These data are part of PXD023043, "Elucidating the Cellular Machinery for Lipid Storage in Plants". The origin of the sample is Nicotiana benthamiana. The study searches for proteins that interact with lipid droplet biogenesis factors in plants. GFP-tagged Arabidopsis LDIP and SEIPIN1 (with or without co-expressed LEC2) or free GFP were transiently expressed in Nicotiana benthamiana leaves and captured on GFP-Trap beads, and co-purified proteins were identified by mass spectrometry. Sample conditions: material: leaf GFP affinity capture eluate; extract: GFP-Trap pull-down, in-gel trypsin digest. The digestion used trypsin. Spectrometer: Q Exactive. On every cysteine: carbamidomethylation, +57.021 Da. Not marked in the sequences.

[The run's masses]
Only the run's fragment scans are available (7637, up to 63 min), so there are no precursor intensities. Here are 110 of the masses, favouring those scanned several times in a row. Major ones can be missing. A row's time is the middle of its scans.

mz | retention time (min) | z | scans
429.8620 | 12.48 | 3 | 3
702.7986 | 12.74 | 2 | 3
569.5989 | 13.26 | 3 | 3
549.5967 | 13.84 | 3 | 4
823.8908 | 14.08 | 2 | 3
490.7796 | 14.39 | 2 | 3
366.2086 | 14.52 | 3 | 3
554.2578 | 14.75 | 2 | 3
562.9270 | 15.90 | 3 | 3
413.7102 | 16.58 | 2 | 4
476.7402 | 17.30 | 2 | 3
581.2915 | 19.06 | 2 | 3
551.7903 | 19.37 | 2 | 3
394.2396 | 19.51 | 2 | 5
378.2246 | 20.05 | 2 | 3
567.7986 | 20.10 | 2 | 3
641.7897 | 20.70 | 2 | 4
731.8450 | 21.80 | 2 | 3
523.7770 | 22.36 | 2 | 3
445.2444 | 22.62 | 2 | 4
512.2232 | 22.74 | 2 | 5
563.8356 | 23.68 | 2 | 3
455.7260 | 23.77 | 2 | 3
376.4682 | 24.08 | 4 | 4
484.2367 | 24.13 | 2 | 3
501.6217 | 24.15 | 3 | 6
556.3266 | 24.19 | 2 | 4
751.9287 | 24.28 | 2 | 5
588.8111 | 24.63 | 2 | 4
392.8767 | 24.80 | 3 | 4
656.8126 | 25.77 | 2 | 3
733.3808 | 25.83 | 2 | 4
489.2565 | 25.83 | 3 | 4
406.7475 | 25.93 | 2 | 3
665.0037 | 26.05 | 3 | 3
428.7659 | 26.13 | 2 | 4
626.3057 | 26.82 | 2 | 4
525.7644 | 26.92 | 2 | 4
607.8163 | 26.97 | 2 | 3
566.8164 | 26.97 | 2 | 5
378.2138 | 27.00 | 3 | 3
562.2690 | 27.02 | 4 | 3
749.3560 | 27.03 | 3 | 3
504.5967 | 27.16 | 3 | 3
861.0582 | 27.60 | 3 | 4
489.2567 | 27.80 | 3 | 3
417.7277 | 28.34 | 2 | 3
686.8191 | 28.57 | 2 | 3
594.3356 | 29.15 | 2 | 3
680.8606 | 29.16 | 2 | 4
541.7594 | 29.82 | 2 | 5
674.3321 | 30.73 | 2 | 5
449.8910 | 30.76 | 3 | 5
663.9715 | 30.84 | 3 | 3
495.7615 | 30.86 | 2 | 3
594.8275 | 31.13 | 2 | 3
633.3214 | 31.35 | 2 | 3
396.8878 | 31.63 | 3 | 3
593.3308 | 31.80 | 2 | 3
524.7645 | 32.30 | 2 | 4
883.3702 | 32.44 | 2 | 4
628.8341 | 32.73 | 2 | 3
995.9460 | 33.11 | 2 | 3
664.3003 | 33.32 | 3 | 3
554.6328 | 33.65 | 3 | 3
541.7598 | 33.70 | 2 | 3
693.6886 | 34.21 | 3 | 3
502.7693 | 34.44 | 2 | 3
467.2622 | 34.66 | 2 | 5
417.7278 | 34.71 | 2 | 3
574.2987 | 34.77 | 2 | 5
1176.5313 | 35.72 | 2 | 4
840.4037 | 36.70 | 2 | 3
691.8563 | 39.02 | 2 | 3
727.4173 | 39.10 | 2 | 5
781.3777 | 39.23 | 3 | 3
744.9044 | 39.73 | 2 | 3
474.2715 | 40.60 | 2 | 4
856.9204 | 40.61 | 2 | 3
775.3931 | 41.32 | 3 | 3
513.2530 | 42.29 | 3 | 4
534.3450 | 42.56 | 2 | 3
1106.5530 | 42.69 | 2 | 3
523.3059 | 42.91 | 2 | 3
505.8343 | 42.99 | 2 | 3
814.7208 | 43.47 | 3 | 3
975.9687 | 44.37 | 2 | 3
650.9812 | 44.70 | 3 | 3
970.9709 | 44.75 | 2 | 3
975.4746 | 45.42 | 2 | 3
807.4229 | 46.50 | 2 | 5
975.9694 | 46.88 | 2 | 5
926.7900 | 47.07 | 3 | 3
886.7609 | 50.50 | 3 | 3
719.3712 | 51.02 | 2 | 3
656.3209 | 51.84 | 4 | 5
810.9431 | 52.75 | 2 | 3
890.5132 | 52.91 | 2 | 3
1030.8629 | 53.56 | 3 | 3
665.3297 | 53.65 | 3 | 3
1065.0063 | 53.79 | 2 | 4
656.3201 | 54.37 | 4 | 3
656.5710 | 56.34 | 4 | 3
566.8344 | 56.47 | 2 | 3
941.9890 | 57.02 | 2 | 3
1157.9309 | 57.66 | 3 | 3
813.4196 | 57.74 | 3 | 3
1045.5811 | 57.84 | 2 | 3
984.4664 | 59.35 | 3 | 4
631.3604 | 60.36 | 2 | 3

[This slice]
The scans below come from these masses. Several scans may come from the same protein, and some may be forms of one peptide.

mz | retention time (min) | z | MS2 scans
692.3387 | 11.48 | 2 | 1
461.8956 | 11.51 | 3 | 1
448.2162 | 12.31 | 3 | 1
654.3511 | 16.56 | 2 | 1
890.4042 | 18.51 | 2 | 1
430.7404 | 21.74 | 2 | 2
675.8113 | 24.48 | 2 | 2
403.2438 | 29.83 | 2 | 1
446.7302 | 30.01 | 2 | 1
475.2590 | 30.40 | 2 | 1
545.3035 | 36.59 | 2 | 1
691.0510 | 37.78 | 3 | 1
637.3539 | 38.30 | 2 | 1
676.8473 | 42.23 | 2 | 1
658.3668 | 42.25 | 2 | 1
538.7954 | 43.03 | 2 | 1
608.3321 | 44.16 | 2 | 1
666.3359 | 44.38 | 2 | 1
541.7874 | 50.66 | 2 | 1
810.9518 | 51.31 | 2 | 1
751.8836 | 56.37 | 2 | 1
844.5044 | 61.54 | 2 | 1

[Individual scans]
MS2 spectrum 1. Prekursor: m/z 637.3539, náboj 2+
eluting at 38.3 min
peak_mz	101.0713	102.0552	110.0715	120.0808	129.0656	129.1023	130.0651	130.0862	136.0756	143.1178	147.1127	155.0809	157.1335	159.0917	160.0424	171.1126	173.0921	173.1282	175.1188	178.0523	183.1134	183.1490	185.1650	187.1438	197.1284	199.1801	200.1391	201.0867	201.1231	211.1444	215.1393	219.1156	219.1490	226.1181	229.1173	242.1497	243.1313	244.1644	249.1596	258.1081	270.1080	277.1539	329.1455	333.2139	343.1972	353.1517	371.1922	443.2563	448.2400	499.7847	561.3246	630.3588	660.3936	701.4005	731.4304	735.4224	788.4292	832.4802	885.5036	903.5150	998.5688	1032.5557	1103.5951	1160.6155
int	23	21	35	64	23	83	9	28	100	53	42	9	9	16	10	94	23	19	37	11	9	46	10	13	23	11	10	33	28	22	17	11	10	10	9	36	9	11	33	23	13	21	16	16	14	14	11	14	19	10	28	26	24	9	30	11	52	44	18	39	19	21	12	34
Proposed sequence: IGAEATAVLDSVK
Match probability: 99%
Protein: Protein ACCUMULATION AND REPLICATION OF CHLOROPLASTS 6, chloroplastic (LOC104218525, A0A1U7VZB2, Nicotiana sylvestris)
Peaks accounted for: 171.1126: b2 | 129.1023: y1-H2O | 143.1178: a2 | 832.4802: y8 | 147.1127: y1 | 903.5150: y9 | 242.1497: b3 | 1160.6155: y12 | 731.4304: y7 | 130.0862: y1-NH3 | 561.3246: y5 | 660.3936: y6 | 258.1081: internal GAE | 102.0552: imm(E) | 1032.5557: y10 | 448.2400: y4 | 885.5036: y9-H2O | 329.1455: internal GAEA | 333.2139: y3 | 443.2563: y9-H2O++ | 343.1972: a4 | 1103.5951: y11 | 371.1922: b4

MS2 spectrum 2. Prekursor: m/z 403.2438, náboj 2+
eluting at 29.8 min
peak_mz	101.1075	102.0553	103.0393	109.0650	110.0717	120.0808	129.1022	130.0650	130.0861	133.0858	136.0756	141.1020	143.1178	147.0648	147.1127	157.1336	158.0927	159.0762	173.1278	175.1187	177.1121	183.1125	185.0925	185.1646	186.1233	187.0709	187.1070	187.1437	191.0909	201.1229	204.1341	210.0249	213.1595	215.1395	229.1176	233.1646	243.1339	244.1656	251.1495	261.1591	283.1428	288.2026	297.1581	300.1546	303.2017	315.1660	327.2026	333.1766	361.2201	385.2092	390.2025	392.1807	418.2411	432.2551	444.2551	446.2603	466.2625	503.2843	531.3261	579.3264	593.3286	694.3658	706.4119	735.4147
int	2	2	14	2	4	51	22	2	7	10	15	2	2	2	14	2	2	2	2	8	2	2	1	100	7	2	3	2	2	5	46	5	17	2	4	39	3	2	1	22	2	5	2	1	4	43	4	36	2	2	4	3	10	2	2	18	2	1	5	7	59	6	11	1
Proposed sequence: VIFIEGK
Match probability: 99%
Protein: arginine--tRNA ligase (LOC104224827, A0A1U7WKQ9, Nicotiana sylvestris)
Peaks accounted for: 185.1646: a2 | 593.3286: y5 | 120.0808: imm(F) | 204.1341: y2 | 315.1660: y3-H2O | 233.1646: internal IF-CO | 333.1766: y3 | 261.1591: internal IF | 129.1022: y1-H2O | 446.2603: y4 | 213.1595: b2 | 147.1127: y1 | 706.4119: y6 | 130.0861: y1-NH3 | 186.1233: y2-H2O | 390.2025: internal FIE | 187.1070: y2-NH3 | 243.1339: internal IE | 159.0762: internal EG-CO | 215.1395: internal IE-CO | 187.0709: internal EG | 102.0553: imm(E) | 101.1075: imm(K) | 503.2843: internal IFIE | 300.1546: internal IEG

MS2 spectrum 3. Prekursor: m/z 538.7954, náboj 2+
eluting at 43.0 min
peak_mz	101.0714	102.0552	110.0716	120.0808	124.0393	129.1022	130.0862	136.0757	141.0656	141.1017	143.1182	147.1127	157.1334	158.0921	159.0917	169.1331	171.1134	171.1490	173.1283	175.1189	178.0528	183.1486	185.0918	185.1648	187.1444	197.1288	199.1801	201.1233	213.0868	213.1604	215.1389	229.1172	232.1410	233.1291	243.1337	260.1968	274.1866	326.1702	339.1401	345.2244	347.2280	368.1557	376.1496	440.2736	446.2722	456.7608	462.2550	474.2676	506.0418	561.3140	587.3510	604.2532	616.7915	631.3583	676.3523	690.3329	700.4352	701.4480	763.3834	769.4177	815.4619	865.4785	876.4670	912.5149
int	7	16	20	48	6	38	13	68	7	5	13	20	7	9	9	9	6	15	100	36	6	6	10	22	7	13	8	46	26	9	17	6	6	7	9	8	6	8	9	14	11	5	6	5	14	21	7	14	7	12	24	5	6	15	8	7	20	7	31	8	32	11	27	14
Proposed sequence: SLLSDVDSLK
Match probability: 99%
Protein: Exocyst complex component (LOC104232526, A0A1U7WVY9, Nicotiana sylvestris)
Peaks accounted for: 173.1283: a2 | 201.1233: b2 | 129.1022: y1-H2O | 763.3834: y7 | 876.4670: y8 | 147.1127: y1 | 130.0862: y1-NH3 | 347.2280: y3 | 676.3523: y6 | 260.1968: y2 | 462.2550: y4
Probable co-eluting peptide: YPDILEAVR, 2+, precursor 538.29. Ions: 175.1189: y1 | 274.1866: y2 | 345.2244: y3 | 376.1496: b3 | 474.2676: y4 | 587.3510: y5 | 700.4352: y6 | 815.4619: y7 | 912.5149: y8

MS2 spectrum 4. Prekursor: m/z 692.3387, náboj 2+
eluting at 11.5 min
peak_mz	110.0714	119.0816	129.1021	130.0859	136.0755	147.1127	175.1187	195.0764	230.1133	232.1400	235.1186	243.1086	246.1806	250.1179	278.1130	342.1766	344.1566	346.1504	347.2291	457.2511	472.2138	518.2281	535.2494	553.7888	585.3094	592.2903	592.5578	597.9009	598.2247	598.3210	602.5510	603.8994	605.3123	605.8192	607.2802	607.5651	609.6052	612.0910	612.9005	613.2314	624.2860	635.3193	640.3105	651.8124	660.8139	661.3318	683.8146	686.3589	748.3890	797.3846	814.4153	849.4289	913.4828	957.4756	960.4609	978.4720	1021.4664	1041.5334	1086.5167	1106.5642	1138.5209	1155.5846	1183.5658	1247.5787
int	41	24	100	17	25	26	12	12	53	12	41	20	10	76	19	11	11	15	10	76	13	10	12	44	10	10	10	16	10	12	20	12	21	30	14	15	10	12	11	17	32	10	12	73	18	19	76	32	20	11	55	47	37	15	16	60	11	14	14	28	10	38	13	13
Proposed sequence: NYKETSGQETVK
Match probability: 99%
Protein: Proteasome subunit alpha type (LOC104242240, A0A1U7XU73, Nicotiana sylvestris)
Peaks accounted for: 129.1021: y1-H2O | 250.1179: a2 | 978.4720: y9 | 849.4289: y8 | 553.7888: y10++ | 1106.5642: y10 | 147.1127: y1 | 136.0755: imm(Y) | 748.3890: y7 | 278.1130: b2 | 130.0859: y1-NH3 | 960.4609: y9-H2O | 535.2494: b4 | 635.3193: y11++ | 518.2281: b4-NH3 | 246.1806: y2 | 347.2291: y3

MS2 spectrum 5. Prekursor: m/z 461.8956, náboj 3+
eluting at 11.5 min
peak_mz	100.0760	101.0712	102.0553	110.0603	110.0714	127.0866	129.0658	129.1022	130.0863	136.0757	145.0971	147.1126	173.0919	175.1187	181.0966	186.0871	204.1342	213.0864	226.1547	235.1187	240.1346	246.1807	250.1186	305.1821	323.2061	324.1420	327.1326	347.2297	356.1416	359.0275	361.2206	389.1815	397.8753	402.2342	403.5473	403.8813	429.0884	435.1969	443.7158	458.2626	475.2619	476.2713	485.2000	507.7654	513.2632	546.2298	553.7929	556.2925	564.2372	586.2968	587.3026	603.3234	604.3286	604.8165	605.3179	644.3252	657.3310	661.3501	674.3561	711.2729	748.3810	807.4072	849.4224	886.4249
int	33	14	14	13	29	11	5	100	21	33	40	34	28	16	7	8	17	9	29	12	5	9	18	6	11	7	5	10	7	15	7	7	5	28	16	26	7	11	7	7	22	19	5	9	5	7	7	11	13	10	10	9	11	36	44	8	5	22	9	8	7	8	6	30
The same neutral mass as scan 4, in a different charge state and at about the same time. Shared peaks include that scan's y1, y2, y3, y7, y8 and y10++.
Proposed sequence: NYKETSGQETVK
Match probability: 99%
Protein: Proteasome subunit alpha type (LOC104242240, A0A1U7XU73, Nicotiana sylvestris)
Peaks accounted for: 129.1022: y1-H2O | 147.1126: y1 | 136.0757: imm(Y) | 661.3501: y6 | 130.0863: y1-NH3 | 476.2713: y4 | 250.1186: a2 | 101.0712: imm(Q) | 102.0553: imm(E) | 604.3286: y5 | 587.3026: y5-NH3 | 347.2297: y3 | 246.1807: y2 | 644.3252: y6-NH3 | 458.2626: y4-H2O | 748.3810: y7 | 389.1815: b3-NH3 | 553.7929: y10++ | 849.4224: y8

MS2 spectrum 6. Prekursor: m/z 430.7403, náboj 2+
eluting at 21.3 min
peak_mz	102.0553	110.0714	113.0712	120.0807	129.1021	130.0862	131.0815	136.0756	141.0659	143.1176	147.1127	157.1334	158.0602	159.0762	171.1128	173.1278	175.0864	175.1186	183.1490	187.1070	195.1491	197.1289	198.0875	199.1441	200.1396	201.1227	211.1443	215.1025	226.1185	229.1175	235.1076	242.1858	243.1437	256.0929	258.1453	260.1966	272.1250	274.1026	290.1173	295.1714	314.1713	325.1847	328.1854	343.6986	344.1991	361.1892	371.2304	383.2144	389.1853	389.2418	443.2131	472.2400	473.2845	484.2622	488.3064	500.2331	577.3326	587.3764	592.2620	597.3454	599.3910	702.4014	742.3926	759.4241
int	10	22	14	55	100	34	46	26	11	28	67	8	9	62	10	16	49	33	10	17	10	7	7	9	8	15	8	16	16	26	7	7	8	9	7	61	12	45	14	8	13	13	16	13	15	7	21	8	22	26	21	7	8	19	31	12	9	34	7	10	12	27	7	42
Proposed sequence: TGDVVEIK
Match probability: 99%
Protein: 50S ribosomal protein L19, chloroplastic-like (LOC104229964, A0A1U7WUM5, Nicotiana sylvestris)
Peaks accounted for: 129.1021: y1-H2O | 147.1127: y1 | 159.0762: b2 | 260.1966: y2 | 131.0815: a2 | 274.1026: b3 | 759.4241: y7 | 587.3764: y5 | 130.0862: y1-NH3 | 488.3064: y4 | 702.4014: y6 | 389.2418: y3 | 371.2304: y3-H2O | 443.2131: internal DVVE | 328.1854: internal VVE | 314.1713: internal DVV | 272.1250: internal GDV | 141.0659: b2-H2O | 102.0553: imm(E) | 256.0929: b3-H2O | 242.1858: y2-H2O | 472.2400: b5 | 742.3926: y7-NH3

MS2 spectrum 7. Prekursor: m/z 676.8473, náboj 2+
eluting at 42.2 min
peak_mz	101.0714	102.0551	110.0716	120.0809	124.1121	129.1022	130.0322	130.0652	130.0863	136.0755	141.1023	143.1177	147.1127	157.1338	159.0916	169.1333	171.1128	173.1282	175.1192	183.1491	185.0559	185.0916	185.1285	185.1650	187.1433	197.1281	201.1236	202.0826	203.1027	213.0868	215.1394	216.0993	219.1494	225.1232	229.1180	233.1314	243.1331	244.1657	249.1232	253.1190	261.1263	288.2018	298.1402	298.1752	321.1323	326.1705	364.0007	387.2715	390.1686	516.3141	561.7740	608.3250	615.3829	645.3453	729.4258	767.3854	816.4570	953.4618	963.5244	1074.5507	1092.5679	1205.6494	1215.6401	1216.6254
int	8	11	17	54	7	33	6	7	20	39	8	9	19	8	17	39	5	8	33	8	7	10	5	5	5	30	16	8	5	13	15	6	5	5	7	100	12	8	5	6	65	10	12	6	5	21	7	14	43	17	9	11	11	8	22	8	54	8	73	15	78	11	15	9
Proposed sequence: M[Oxidation]LEFSNVEVLR
Match probability: 99%
Protein: arginine--tRNA ligase (LOC104224827, A0A1U7WKQ9, Nicotiana sylvestris)
Peaks accounted for: 233.1314: a2 | 1092.5679: y9 | 963.5244: y8 | 261.1263: b2 | 816.4570: y7 | 120.0809: imm(F) | 390.1686: b3 | 175.1192: y1 | 197.1281: b2-CH4SO | 729.4258: y6 | 326.1705: b3-CH4SO | 516.3141: y4 | 201.1236: internal VE-CO | 215.1394: internal LE-CO | 1074.5507: y9-H2O | 387.2715: y3 | 243.1331: internal LE | 102.0551: imm(E) | 615.3829: y5 | 1205.6494: y10 | 288.2018: y2 | 202.0826: internal SN | 229.1180: internal VE | 225.1232: internal LE-H2O

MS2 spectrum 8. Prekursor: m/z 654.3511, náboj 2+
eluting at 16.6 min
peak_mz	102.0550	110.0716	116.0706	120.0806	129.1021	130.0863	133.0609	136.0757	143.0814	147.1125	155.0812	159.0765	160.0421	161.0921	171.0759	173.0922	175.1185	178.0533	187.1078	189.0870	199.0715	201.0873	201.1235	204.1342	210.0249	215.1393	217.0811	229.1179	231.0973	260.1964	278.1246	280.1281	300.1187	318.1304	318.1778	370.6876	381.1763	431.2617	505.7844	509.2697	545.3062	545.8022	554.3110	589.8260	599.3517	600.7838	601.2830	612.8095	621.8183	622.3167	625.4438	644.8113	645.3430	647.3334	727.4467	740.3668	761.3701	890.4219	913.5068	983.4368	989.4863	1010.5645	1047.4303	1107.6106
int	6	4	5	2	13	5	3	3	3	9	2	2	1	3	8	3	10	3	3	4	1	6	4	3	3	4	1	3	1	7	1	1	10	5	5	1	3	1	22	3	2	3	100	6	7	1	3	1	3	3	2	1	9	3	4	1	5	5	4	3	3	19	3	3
Proposed sequence: EAPPGEKPEVVR
Match probability: 99%
Protein: 40S ribosomal protein S15-like (LOC104234324, A0A1U7X1Z5, Nicotiana sylvestris)
Peaks accounted for: 554.3110: y10++ | 505.7844: y9++ | 1010.5645: y9 | 175.1185: y1 | 645.3430: p-H2O++ | 599.3517: y5 | 201.0873: b2 | 102.0550: a1 | 589.8260: y11++ | 727.4467: y6 | 913.5068: y8 | 201.1235: internal EV-CO | 173.0922: a2 | 1107.6106: y10 | 545.8022: y10-NH3++ | 229.1179: internal EV | 381.1763: internal PPGE | 509.2697: internal PPGEK | 545.3062: y10-H2O++ | 155.0812: internal PG | 280.1281: b3-H2O

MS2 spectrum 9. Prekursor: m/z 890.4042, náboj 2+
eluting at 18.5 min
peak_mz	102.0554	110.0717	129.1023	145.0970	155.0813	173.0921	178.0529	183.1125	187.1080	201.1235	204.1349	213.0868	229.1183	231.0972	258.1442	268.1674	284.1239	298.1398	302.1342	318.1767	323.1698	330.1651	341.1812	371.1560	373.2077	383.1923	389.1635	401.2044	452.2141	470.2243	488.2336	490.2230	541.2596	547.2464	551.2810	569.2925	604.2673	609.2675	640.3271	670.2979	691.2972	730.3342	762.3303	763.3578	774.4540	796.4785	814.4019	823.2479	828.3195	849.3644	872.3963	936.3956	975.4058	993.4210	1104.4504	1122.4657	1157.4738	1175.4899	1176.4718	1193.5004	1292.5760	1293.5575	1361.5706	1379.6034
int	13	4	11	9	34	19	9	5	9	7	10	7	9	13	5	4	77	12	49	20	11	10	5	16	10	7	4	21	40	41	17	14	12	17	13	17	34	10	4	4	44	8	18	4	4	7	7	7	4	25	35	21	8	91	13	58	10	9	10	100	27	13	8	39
Proposed sequence: ATEVSVAEGSSASGGGDNGK
Match probability: 99%
Protein: Uncharacterized protein LOC104218509 (LOC104218509, A0A1U7VGW7, Nicotiana sylvestris)
Peaks accounted for: 1193.5004: y14 | 993.4210: y12 | 284.1239: b3-H2O | 1122.4657: y13 | 302.1342: b3 | 691.2972: y8 | 470.2243: b5-H2O | 1379.6034: y16 | 604.2673: y7 | 155.0813: b2-H2O | 1292.5760: y15 | 849.3644: y10 | 936.3956: y11 | 401.2044: b4 | 318.1767: y3 | 173.0921: b2 | 762.3303: y9 | 488.2336: b5 | 569.2925: b6-H2O | 547.2464: y6 | 490.2230: y5 | 1104.4504: y13-H2O | 102.0554: imm(E) | 231.0972: internal TE | 129.1023: y1-H2O | 204.1349: y2 | 330.1651: internal TEV | 373.2077: a4 | 1176.4718: y14-NH3 | 229.1183: internal EV | 187.1080: y2-NH3 | 1175.4899: y14-H2O | 145.0970: a2 | 975.4058: y12-H2O | 201.1235: internal EV-CO | 213.0868: internal TE-H2O | 383.1923: b4-H2O | 258.1442: internal SVA | 640.3271: b7-H2O

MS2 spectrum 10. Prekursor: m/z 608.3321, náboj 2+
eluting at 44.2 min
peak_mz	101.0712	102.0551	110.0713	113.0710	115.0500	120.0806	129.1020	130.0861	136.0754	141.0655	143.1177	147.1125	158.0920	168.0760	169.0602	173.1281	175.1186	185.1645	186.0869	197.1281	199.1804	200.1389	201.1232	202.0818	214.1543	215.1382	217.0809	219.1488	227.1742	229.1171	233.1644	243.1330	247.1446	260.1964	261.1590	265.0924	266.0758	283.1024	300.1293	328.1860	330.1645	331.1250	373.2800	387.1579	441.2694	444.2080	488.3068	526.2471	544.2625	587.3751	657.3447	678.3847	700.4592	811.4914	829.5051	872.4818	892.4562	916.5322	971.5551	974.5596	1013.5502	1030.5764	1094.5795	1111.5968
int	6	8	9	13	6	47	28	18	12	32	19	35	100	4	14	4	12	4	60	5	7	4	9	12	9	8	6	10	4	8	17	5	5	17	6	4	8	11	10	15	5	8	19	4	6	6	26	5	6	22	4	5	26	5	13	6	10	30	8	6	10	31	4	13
Proposed sequence: NANSELVDLLK
Match probability: 99%
Protein: Uncharacterized protein LOC104225913 (LOC104225913, A0A1U7WFR4, Nicotiana sylvestris)
Peaks accounted for: 158.0920: a2 | 186.0869: b2 | 147.1125: y1 | 1030.5764: y9 | 916.5322: y8 | 129.1020: y1-H2O | 700.4592: y6 | 488.3068: y4 | 587.3751: y5 | 373.2800: y3 | 130.0861: y1-NH3 | 260.1964: y2 | 328.1860: internal LVD | 169.0602: b2-NH3 | 829.5051: y7 | 202.0818: internal NS | 283.1024: b3-NH3 | 300.1293: b3 | 1013.5502: y9-NH3 | 201.1232: internal DL-CO | 331.1250: internal NSE | 229.1171: internal DL | 215.1382: internal EL-CO | 102.0551: imm(E) | 199.1804: internal LL-CO | 217.0809: internal SE | 444.2080: internal NSEL | 441.2694: internal LVDL | 330.1645: internal SEL | 243.1330: internal EL | 811.4914: y7-H2O | 168.0760: b2-H2O | 227.1742: internal LL | 387.1579: b4

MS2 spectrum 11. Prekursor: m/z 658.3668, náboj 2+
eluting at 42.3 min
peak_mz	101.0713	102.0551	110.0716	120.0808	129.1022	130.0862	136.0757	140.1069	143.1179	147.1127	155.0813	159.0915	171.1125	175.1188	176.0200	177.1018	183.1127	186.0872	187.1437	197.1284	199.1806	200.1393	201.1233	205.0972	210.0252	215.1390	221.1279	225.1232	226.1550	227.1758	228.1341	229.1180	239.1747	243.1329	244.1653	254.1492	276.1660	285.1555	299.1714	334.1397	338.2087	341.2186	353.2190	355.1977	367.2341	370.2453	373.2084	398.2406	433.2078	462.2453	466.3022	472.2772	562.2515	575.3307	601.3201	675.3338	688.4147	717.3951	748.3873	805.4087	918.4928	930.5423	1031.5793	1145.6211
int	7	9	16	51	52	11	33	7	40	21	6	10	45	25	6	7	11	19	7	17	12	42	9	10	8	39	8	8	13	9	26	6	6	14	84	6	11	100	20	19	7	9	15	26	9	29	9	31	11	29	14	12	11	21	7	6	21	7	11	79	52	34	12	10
Proposed sequence: VANLIGFEVEPK
Match probability: 99%
Protein: Eukaryotic translation initiation factor 3 subunit A (TIF3A1, Q40554, Nicotiana tabacum)
Peaks accounted for: 285.1555: b3 | 244.1653: y2 | 805.4087: y7 | 129.1022: y1-H2O | 918.4928: y8 | 120.0808: imm(F) | 171.1125: b2 | 200.1393: internal NL-CO | 143.1179: a2 | 398.2406: b4 | 370.2453: a4 | 355.1977: y3-H2O | 228.1341: internal NL | 147.1127: y1 | 299.1714: internal ANL | 334.1397: internal GFE | 186.0872: internal AN | 226.1550: y2-H2O | 199.1806: internal LI-CO | 472.2772: y4 | 1031.5793: y9 | 130.0862: y1-NH3 | 748.3873: y6 | 433.2078: internal GFEV | 205.0972: internal GF | 1145.6211: y10 | 373.2084: y3 | 201.1233: internal EV-CO | 227.1758: internal LI | 102.0551: imm(E) | 341.2186: internal NLI | 177.1018: internal GF-CO | 601.3201: y5 | 229.1180: internal EV

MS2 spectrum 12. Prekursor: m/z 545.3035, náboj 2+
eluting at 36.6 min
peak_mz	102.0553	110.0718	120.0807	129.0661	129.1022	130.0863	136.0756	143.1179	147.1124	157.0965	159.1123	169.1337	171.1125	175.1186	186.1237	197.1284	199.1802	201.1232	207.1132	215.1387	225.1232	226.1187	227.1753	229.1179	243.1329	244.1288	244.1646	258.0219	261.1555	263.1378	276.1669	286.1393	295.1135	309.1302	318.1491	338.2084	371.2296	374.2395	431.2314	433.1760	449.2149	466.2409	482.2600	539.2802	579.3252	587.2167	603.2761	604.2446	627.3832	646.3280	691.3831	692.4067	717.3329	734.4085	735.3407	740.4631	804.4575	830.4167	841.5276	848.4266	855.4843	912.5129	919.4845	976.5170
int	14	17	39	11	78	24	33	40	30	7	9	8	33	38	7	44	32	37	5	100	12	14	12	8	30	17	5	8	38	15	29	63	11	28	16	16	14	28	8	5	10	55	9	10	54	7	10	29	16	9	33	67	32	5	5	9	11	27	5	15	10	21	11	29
Proposed sequence: LGDIM[Oxidation]GILNK
Match probability: 99%
Protein: 50S ribosomal protein L19, chloroplastic-like (LOC104229964, A0A1U7WUM5, Nicotiana sylvestris)
Peaks accounted for: 129.1022: y1-H2O | 286.1393: b3 | 143.1179: a2 | 261.1555: y2 | 691.3831: y6 | 171.1125: b2 | 147.1124: y1 | 976.5170: y9 | 374.2395: y3 | 130.0863: y1-NH3 | 912.5129: y9-CH4SO | 244.1288: y2-NH3 | 627.3832: y6-CH4SO | 318.1491: internal IM[Oxidation]G | 919.4845: y8 | 804.4575: y7 | 539.2802: b6-CH4SO | 603.2761: b6 | 740.4631: y7-CH4SO | 482.2600: b5-CH4SO | 431.2314: internal IM[Oxidation]GI | 433.1760: internal GDIM[Oxidation]

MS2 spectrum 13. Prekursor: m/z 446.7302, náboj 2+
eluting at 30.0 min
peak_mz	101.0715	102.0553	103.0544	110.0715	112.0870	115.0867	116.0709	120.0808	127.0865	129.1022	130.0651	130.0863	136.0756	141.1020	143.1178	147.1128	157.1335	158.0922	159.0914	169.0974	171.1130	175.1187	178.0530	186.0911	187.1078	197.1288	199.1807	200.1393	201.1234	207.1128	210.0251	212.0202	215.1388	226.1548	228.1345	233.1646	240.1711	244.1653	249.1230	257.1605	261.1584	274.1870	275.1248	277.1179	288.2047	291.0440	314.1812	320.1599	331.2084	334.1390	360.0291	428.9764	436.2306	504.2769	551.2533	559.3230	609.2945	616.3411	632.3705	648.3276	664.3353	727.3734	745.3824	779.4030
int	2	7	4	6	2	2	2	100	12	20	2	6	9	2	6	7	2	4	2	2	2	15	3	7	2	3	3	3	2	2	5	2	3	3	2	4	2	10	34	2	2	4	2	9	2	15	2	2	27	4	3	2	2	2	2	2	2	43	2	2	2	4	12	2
Proposed sequence: FQ[Deamidated]GLDGVR
Match probability: 99%
Protein: Isoflavone 2'-hydroxylase-like (LOC104242824, A0A1U7YBQ6, Nicotiana sylvestris)
Peaks accounted for: 120.0808: imm(F) | 616.3411: y6 | 249.1230: a2 | 331.2084: y3 | 175.1187: y1 | 745.3824: y7 | 277.1179: b2 | 143.1178: internal GL-CO | 334.1390: b3 | 727.3734: y7-H2O | 158.0922: y1-NH3 | 274.1870: y2 | 171.1130: internal GL | 559.3230: y5 | 257.1605: y2-NH3 | 314.1812: y3-NH3 | 112.0870: imm(R-NH3)

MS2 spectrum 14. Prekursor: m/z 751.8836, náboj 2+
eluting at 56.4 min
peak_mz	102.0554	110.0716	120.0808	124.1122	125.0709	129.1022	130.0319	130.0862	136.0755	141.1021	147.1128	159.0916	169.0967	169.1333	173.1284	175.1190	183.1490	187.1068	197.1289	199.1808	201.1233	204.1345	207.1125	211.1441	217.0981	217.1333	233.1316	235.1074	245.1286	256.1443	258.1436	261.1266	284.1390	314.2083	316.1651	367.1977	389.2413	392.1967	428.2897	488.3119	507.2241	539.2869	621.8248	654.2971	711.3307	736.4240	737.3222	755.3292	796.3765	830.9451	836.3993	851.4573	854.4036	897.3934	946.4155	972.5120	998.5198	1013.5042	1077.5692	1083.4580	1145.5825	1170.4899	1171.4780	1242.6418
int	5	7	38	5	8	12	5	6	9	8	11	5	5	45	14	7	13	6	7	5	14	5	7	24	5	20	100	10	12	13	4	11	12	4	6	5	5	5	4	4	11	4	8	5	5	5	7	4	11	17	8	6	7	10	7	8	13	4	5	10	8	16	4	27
Proposed sequence: M[Oxidation]IPFFDFTVIEK
Match probability: 99%
Protein: Eukaryotic translation initiation factor 3 subunit A (TIF3A1, Q40554, Nicotiana tabacum)
Peaks accounted for: 233.1316: a2 | 120.0808: imm(F) | 1242.6418: y10 | 998.5198: y8 | 129.1022: y1-H2O | 507.2241: internal PFFD | 147.1128: y1 | 261.1266: b2 | 621.8248: y10++ | 1145.5825: y9 | 197.1289: b2-CH4SO | 851.4573: y7 | 130.0862: y1-NH3 | 654.2971: internal PFFDF | 389.2413: y3 | 102.0554: imm(E) | 392.1967: internal PFF | 736.4240: y6 | 314.2083: internal TVI | 258.1436: y2-H2O | 488.3119: y4
Probable co-eluting peptide: FSVSGEGEGDATYGK, 2+, precursor 752.33. Ions: 204.1345: y2 | 235.1074: b2 | 367.1977: y3 | 539.2869: y5 | 711.3307: y7 | 897.3934: y9 | 1083.4580: y11 | 1170.4899: y12

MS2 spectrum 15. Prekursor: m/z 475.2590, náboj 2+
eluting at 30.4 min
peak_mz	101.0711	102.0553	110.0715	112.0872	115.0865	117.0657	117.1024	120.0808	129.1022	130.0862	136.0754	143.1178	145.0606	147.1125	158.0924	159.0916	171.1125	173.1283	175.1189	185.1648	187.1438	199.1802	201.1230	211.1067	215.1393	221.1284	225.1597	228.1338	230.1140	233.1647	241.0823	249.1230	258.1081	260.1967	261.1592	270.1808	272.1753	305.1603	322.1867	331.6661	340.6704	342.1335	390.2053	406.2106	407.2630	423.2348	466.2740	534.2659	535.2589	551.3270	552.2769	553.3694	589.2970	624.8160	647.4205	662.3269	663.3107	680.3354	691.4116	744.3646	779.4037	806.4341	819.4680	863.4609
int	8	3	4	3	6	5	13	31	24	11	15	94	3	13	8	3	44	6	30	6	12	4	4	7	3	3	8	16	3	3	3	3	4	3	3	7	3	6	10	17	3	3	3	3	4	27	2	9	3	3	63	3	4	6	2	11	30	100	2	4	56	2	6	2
Proposed sequence: GLVQETFR
Match probability: 99%
Protein: a variant or close relative of Isoflavone 2'-hydroxylase-like (LOC104242824, A0A1U7YBQ6, Nicotiana sylvestris)
Peaks accounted for: 680.3354: y5 | 143.1178: a2 | 552.2769: y4 | 779.4037: y6 | 171.1125: b2 | 120.0808: imm(F) | 175.1189: y1 | 663.3107: y5-NH3 | 423.2348: y3 | 331.6661: y5-H2O++ | 228.1338: internal VQ | 662.3269: y5-H2O | 322.1867: y2 | 534.2659: y4-H2O | 158.0924: y1-NH3 | 101.0711: imm(Q) | 270.1808: b3 | 305.1603: y2-NH3 | 258.1081: internal QE | 102.0553: imm(E) | 221.1284: internal TF-CO | 112.0872: imm(R-NH3) | 230.1140: internal QE-CO | 249.1230: internal TF | 390.2053: y6++ | 406.2106: y3-NH3 | 340.6704: y5++

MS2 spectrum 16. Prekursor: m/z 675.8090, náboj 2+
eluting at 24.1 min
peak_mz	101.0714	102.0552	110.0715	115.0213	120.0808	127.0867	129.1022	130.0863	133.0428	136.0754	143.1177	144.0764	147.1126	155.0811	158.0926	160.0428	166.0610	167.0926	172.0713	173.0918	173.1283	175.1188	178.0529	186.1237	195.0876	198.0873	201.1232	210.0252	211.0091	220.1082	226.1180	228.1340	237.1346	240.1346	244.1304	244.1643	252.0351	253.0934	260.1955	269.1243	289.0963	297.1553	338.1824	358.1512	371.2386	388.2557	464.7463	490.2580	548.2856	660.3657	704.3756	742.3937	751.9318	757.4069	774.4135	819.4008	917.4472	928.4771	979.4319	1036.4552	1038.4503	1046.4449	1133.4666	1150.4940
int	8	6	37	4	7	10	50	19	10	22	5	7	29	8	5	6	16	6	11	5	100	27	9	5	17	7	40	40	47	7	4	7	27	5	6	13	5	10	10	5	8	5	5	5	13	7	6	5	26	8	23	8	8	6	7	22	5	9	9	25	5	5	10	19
Proposed sequence: SLNGCDGVCQIK
Match probability: 99%
Protein: Uncharacterized protein LOC104225913 (LOC104225913, A0A1U7WFR4, Nicotiana sylvestris)
Peaks accounted for: 173.1283: a2 | 129.1022: y1-H2O | 201.1232: b2 | 147.1126: y1 | 548.2856: y4 | 1036.4552: y9 | 704.3756: y6 | 819.4008: y7 | 1150.4940: y10 | 130.0863: y1-NH3 | 1133.4666: y10-NH3 | 260.1955: y2 | 133.0428: imm(C(cam)) | 979.4319: y8 | 101.0714: imm(Q) | 388.2557: y3 | 297.1553: b3-H2O

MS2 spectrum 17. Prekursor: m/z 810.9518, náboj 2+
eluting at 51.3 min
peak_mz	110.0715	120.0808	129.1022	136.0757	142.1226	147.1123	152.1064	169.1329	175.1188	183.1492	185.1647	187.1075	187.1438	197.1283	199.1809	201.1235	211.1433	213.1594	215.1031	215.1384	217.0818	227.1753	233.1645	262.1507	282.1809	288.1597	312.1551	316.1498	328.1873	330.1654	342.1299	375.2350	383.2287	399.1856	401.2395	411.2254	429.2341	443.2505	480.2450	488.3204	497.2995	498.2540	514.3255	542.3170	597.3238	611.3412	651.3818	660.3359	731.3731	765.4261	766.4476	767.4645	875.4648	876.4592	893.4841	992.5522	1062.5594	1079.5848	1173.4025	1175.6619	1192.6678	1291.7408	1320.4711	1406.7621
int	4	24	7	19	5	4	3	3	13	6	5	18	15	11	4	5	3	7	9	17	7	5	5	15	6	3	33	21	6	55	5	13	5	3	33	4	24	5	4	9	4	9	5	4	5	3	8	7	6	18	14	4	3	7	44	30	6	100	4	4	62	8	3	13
Proposed sequence: LTDVLSVQNYLLSR
Match probability: 99%
Protein: Uncharacterized protein LOC104225913 (LOC104225913, A0A1U7WFR4, Nicotiana sylvestris)
Peaks accounted for: 1079.5848: y9 | 1192.6678: y10 | 330.1654: b3 | 893.4841: y7 | 312.1551: b3-H2O | 401.2395: a4 | 992.5522: y8 | 429.2341: b4 | 316.1498: internal TDV | 136.0757: imm(Y) | 765.4261: y6 | 187.1075: internal SV | 215.1384: b2 | 262.1507: y2 | 187.1438: a2 | 175.1188: y1 | 1406.7621: y12 | 375.2350: y3 | 197.1283: b2-H2O | 488.3204: y4 | 215.1031: internal DV | 651.3818: y5 | 1291.7408: y11 | 217.0818: internal TD | 213.1594: internal VL | 876.4592: y7-NH3 | 328.1873: internal DVL | 1062.5594: y9-NH3 | 227.1753: internal LL | 201.1235: internal LS | 185.1647: internal VL-CO | 514.3255: a5 | 542.3170: b5 | 411.2254: b4-H2O | 199.1809: internal LL-CO | 875.4648: y7-H2O | 611.3412: b6-H2O

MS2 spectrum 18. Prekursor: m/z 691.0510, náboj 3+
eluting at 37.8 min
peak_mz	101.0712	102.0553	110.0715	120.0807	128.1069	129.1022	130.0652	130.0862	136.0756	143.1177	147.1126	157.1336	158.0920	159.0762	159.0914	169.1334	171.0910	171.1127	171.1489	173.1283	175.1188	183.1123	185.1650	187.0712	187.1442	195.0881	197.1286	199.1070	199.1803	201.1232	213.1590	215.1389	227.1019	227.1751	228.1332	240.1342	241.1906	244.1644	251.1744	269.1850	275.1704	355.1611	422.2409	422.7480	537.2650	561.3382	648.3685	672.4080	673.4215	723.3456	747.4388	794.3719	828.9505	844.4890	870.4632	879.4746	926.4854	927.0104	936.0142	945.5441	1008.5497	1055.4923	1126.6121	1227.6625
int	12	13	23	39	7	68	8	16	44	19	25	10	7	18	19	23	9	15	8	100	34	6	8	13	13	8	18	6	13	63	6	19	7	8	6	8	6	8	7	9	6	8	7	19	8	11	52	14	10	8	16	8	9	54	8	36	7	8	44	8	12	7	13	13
Proposed sequence: SLLTVRPETETPVSSVSIR
Match probability: 99%
Protein: DUF21 domain-containing protein At4g14240-like (LOC104240117, A0A1U7Y343, Nicotiana sylvestris)
Peaks accounted for: 173.1283: a2 | 201.1232: b2 | 844.4890: y8 | 648.3685: y6 | 936.0142: y17++ | 879.4746: y16++ | 175.1188: y1 | 169.1334: internal PV-CO | 215.1389: internal LT | 422.7480: y8++ | 197.1286: internal PV | 747.4388: y7 | 171.1127: internal TP-CO | 1126.6121: b10 | 102.0553: imm(E) | 1227.6625: b11 | 199.1803: internal LL-CO | 187.1442: internal LT-CO | 561.3382: y5 | 828.9505: y15++ | 870.4632: y16-H2O++ | 227.1751: internal LL | 927.0104: y17-H2O++ | 945.5441: y9 | 227.1019: internal PE | 158.0920: y1-NH3 | 199.1070: internal TP | 183.1123: b2-H2O

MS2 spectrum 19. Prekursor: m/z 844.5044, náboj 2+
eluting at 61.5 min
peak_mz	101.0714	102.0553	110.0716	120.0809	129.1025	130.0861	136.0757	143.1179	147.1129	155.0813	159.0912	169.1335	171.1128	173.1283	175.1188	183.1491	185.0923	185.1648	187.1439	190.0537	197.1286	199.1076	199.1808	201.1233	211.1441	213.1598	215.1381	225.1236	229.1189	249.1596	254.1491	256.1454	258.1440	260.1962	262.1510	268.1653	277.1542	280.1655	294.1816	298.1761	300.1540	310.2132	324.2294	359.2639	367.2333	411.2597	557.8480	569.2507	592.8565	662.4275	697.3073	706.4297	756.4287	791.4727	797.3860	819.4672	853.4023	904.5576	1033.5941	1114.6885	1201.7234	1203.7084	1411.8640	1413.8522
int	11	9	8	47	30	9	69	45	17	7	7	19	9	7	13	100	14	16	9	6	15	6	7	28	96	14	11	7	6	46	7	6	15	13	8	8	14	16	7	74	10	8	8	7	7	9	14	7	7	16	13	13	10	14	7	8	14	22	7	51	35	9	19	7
Proposed sequence: unknown

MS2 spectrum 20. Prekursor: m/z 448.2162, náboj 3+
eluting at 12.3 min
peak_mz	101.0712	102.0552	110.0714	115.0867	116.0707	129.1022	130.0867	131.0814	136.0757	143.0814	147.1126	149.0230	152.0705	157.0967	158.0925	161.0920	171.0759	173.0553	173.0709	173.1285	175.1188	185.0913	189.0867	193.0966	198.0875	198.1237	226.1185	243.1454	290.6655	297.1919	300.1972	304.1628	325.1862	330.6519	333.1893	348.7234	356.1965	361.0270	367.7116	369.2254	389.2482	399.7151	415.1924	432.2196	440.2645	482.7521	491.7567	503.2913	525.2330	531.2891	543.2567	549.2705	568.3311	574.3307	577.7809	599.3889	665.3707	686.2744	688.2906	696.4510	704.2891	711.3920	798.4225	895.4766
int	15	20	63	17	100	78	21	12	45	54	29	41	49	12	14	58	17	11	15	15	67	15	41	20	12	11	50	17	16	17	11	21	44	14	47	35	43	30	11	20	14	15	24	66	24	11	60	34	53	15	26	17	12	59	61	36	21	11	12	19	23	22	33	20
Proposed sequence: STGDSPSHASLQR
Match probability: 99%
Protein: Ethanolamine-phosphate cytidylyltransferase (LOC104247382, A0A1U7YR35, Nicotiana sylvestris)
Peaks accounted for: 175.1188: y1 | 110.0714: imm(H) | 577.7809: y11++ | 491.7567: y9++ | 574.3307: y5 | 161.0920: a2 | 356.1965: y6++ | 189.0867: b2 | 503.2913: y4 | 798.4225: y7 | 711.3920: y6 | 895.4766: y8 | 549.2705: y10++ | 243.1454: y4-H2O++ | 171.0759: b2-H2O | 101.0712: imm(Q) | 399.7151: y7++ | 158.0925: y1-NH3 | 482.7521: y9-H2O++

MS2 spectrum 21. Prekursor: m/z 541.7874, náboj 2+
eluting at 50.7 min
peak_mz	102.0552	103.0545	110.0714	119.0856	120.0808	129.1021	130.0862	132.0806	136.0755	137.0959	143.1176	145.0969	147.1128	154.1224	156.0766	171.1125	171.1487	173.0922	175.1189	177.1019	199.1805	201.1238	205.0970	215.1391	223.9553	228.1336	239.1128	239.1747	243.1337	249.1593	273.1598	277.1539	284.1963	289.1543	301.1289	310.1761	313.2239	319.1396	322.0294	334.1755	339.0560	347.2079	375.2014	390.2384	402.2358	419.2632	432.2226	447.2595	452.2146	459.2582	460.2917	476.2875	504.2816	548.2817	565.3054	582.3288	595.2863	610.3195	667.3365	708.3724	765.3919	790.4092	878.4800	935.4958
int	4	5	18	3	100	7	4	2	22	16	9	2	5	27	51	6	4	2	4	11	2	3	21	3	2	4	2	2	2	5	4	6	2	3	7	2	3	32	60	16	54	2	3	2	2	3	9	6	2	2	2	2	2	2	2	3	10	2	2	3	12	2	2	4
Proposed sequence: FGLGLYLYH
Match probability: 99%
Protein: Uncharacterized protein LOC104236218 (LOC104236218, A0A1U7XFH0, Nicotiana sylvestris)
Peaks accounted for: 120.0808: imm(F) | 156.0766: y1 | 319.1396: y2 | 136.0755: imm(Y) | 205.0970: b2 | 110.0714: imm(H) | 334.1755: internal GLY | 765.3919: y6 | 177.1019: a2 | 595.2863: y4 | 143.1176: internal GL-CO | 432.2226: y3 | 301.1289: y2-H2O | 447.2595: internal LGLY | 277.1539: internal LY | 171.1125: internal GL | 249.1593: internal LY-CO | 228.1336: internal GLG | 935.4958: y8 | 708.3724: y5 | 375.2014: b4 | 878.4800: y7 | 284.1963: internal LGL | 390.2384: internal LYL | 347.2079: a4

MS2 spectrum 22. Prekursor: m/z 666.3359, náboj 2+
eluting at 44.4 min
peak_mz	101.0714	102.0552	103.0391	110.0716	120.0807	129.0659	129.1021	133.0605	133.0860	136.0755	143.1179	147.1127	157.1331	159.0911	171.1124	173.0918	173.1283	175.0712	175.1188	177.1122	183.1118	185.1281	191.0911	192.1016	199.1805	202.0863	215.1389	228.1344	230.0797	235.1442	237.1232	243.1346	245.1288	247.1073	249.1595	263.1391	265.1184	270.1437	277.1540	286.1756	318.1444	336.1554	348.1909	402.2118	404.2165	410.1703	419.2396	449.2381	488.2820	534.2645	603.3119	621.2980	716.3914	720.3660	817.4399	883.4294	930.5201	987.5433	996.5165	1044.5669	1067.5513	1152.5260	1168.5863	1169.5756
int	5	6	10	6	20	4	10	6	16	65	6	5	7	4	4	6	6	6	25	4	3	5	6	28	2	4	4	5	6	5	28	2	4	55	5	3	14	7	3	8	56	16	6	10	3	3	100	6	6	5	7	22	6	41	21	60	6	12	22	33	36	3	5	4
Proposed sequence: YTALYVSDPFR
Match probability: 99%
Protein: Uncharacterized protein LOC104225913 (LOC104225913, A0A1U7WFR4, Nicotiana sylvestris)
Peaks accounted for: 419.2396: y3 | 136.0755: imm(Y) | 883.4294: y7 | 318.1444: b3-H2O | 247.1073: b2-H2O | 720.3660: y6 | 1067.5513: y9 | 237.1232: a2 | 175.1188: y1 | 621.2980: y5 | 996.5165: y8 | 120.0807: imm(F) | 336.1554: b3 | 265.1184: b2 | 402.2118: y3-NH3 | 286.1756: internal TAL | 157.1331: internal AL-CO | 173.0918: internal TA | 449.2381: b4 | 348.1909: internal ALY | 235.1442: internal YV-CO | 249.1595: internal LY-CO | 185.1281: internal AL | 534.2645: y4 | 245.1288: internal PF | 263.1391: internal YV | 277.1540: internal LY
Probable co-eluting peptide: SSIGGLTLDELAR, 2+, precursor 666.36. Ions: 175.0712: b2 | 488.2820: y4 | 603.3119: y5 | 716.3914: y6 | 817.4399: y7 | 930.5201: y8 | 987.5433: y9 | 1044.5669: y10

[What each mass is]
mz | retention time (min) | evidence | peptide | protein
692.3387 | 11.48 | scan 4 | NYKETSGQETVK | Proteasome subunit alpha type (A0A1U7XU73)
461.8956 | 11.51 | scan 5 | NYKETSGQETVK | Proteasome subunit alpha type (A0A1U7XU73)
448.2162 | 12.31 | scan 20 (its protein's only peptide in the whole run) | STGDSPSHASLQR | Ethanolamine-phosphate cytidylyltransferase (A0A1U7YR35) (rests on one peptide)
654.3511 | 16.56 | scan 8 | EAPPGEKPEVVR | 40S ribosomal protein S15-like (A0A1U7X1Z5)
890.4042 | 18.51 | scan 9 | ATEVSVAEGSSASGGGDNGK | Uncharacterized protein LOC104218509 (A0A1U7VGW7)
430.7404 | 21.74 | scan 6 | TGDVVEIK | 50S ribosomal protein L19, chloroplastic-like (A0A1U7WUM5)
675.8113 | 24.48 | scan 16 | SLNGCDGVCQIK | Uncharacterized protein LOC104225913 (A0A1U7WFR4)
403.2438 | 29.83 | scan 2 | VIFIEGK | arginine--tRNA ligase (A0A1U7WKQ9)
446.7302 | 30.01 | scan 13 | FQ[Deamidated]GLDGVR | Isoflavone 2'-hydroxylase-like (A0A1U7YBQ6)
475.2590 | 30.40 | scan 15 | GLVQETFR | a variant or close relative of Isoflavone 2'-hydroxylase-like (A0A1U7YBQ6)
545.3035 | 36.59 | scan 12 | LGDIM[Oxidation]GILNK | 50S ribosomal protein L19, chloroplastic-like (A0A1U7WUM5)
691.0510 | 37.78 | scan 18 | SLLTVRPETETPVSSVSIR | DUF21 domain-containing protein At4g14240-like (A0A1U7Y343)
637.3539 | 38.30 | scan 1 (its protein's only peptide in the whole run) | IGAEATAVLDSVK | Protein ACCUMULATION AND REPLICATION OF CHLOROPLASTS 6, chloroplastic (A0A1U7VZB2) (rests on one peptide)
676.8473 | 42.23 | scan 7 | M[Oxidation]LEFSNVEVLR | arginine--tRNA ligase (A0A1U7WKQ9)
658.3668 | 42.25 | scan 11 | VANLIGFEVEPK | TIF3A1
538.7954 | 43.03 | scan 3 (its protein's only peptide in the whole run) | SLLSDVDSLK | Exocyst complex component (A0A1U7WVY9) (rests on one peptide)
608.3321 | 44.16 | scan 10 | NANSELVDLLK | Uncharacterized protein LOC104225913 (A0A1U7WFR4)
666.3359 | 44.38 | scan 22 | YTALYVSDPFR | Uncharacterized protein LOC104225913 (A0A1U7WFR4)
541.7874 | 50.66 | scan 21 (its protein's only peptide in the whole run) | FGLGLYLYH | Uncharacterized protein LOC104236218 (A0A1U7XFH0) (rests on one peptide)
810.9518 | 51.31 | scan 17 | LTDVLSVQNYLLSR | Uncharacterized protein LOC104225913 (A0A1U7WFR4)
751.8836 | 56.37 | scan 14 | M[Oxidation]IPFFDFTVIEK | TIF3A1
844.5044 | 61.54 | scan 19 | unassigned | -

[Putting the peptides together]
- Scans 2 and 7: 2 peptides of arginine--tRNA ligase (LOC104224827, A0A1U7WKQ9, Nicotiana sylvestris). These scans cover residues 222-232 and 362-368 of its 651 residues.
- Scans 6 and 12: 2 peptides of 50S ribosomal protein L19, chloroplastic-like (LOC104229964, A0A1U7WUM5, Nicotiana sylvestris). These scans cover residues 102-111 and 128-135 of its 216 residues.
- Scans 10, 16, 17 and 22: 4 peptides of Uncharacterized protein LOC104225913 (LOC104225913, A0A1U7WFR4, Nicotiana sylvestris). These scans cover residues 101-111, 172-185, 234-244 and 267-278 of its 317 residues.
- Scans 11 and 14: 2 peptides of Eukaryotic translation initiation factor 3 subunit A (TIF3A1, Q40554, Nicotiana tabacum). These scans cover residues 354-365 and 473-484 of its 958 residues.
- Scans 13 and 15: 2 peptides of Isoflavone 2'-hydroxylase-like (LOC104242824, A0A1U7YBQ6, Nicotiana sylvestris) or of its close relatives.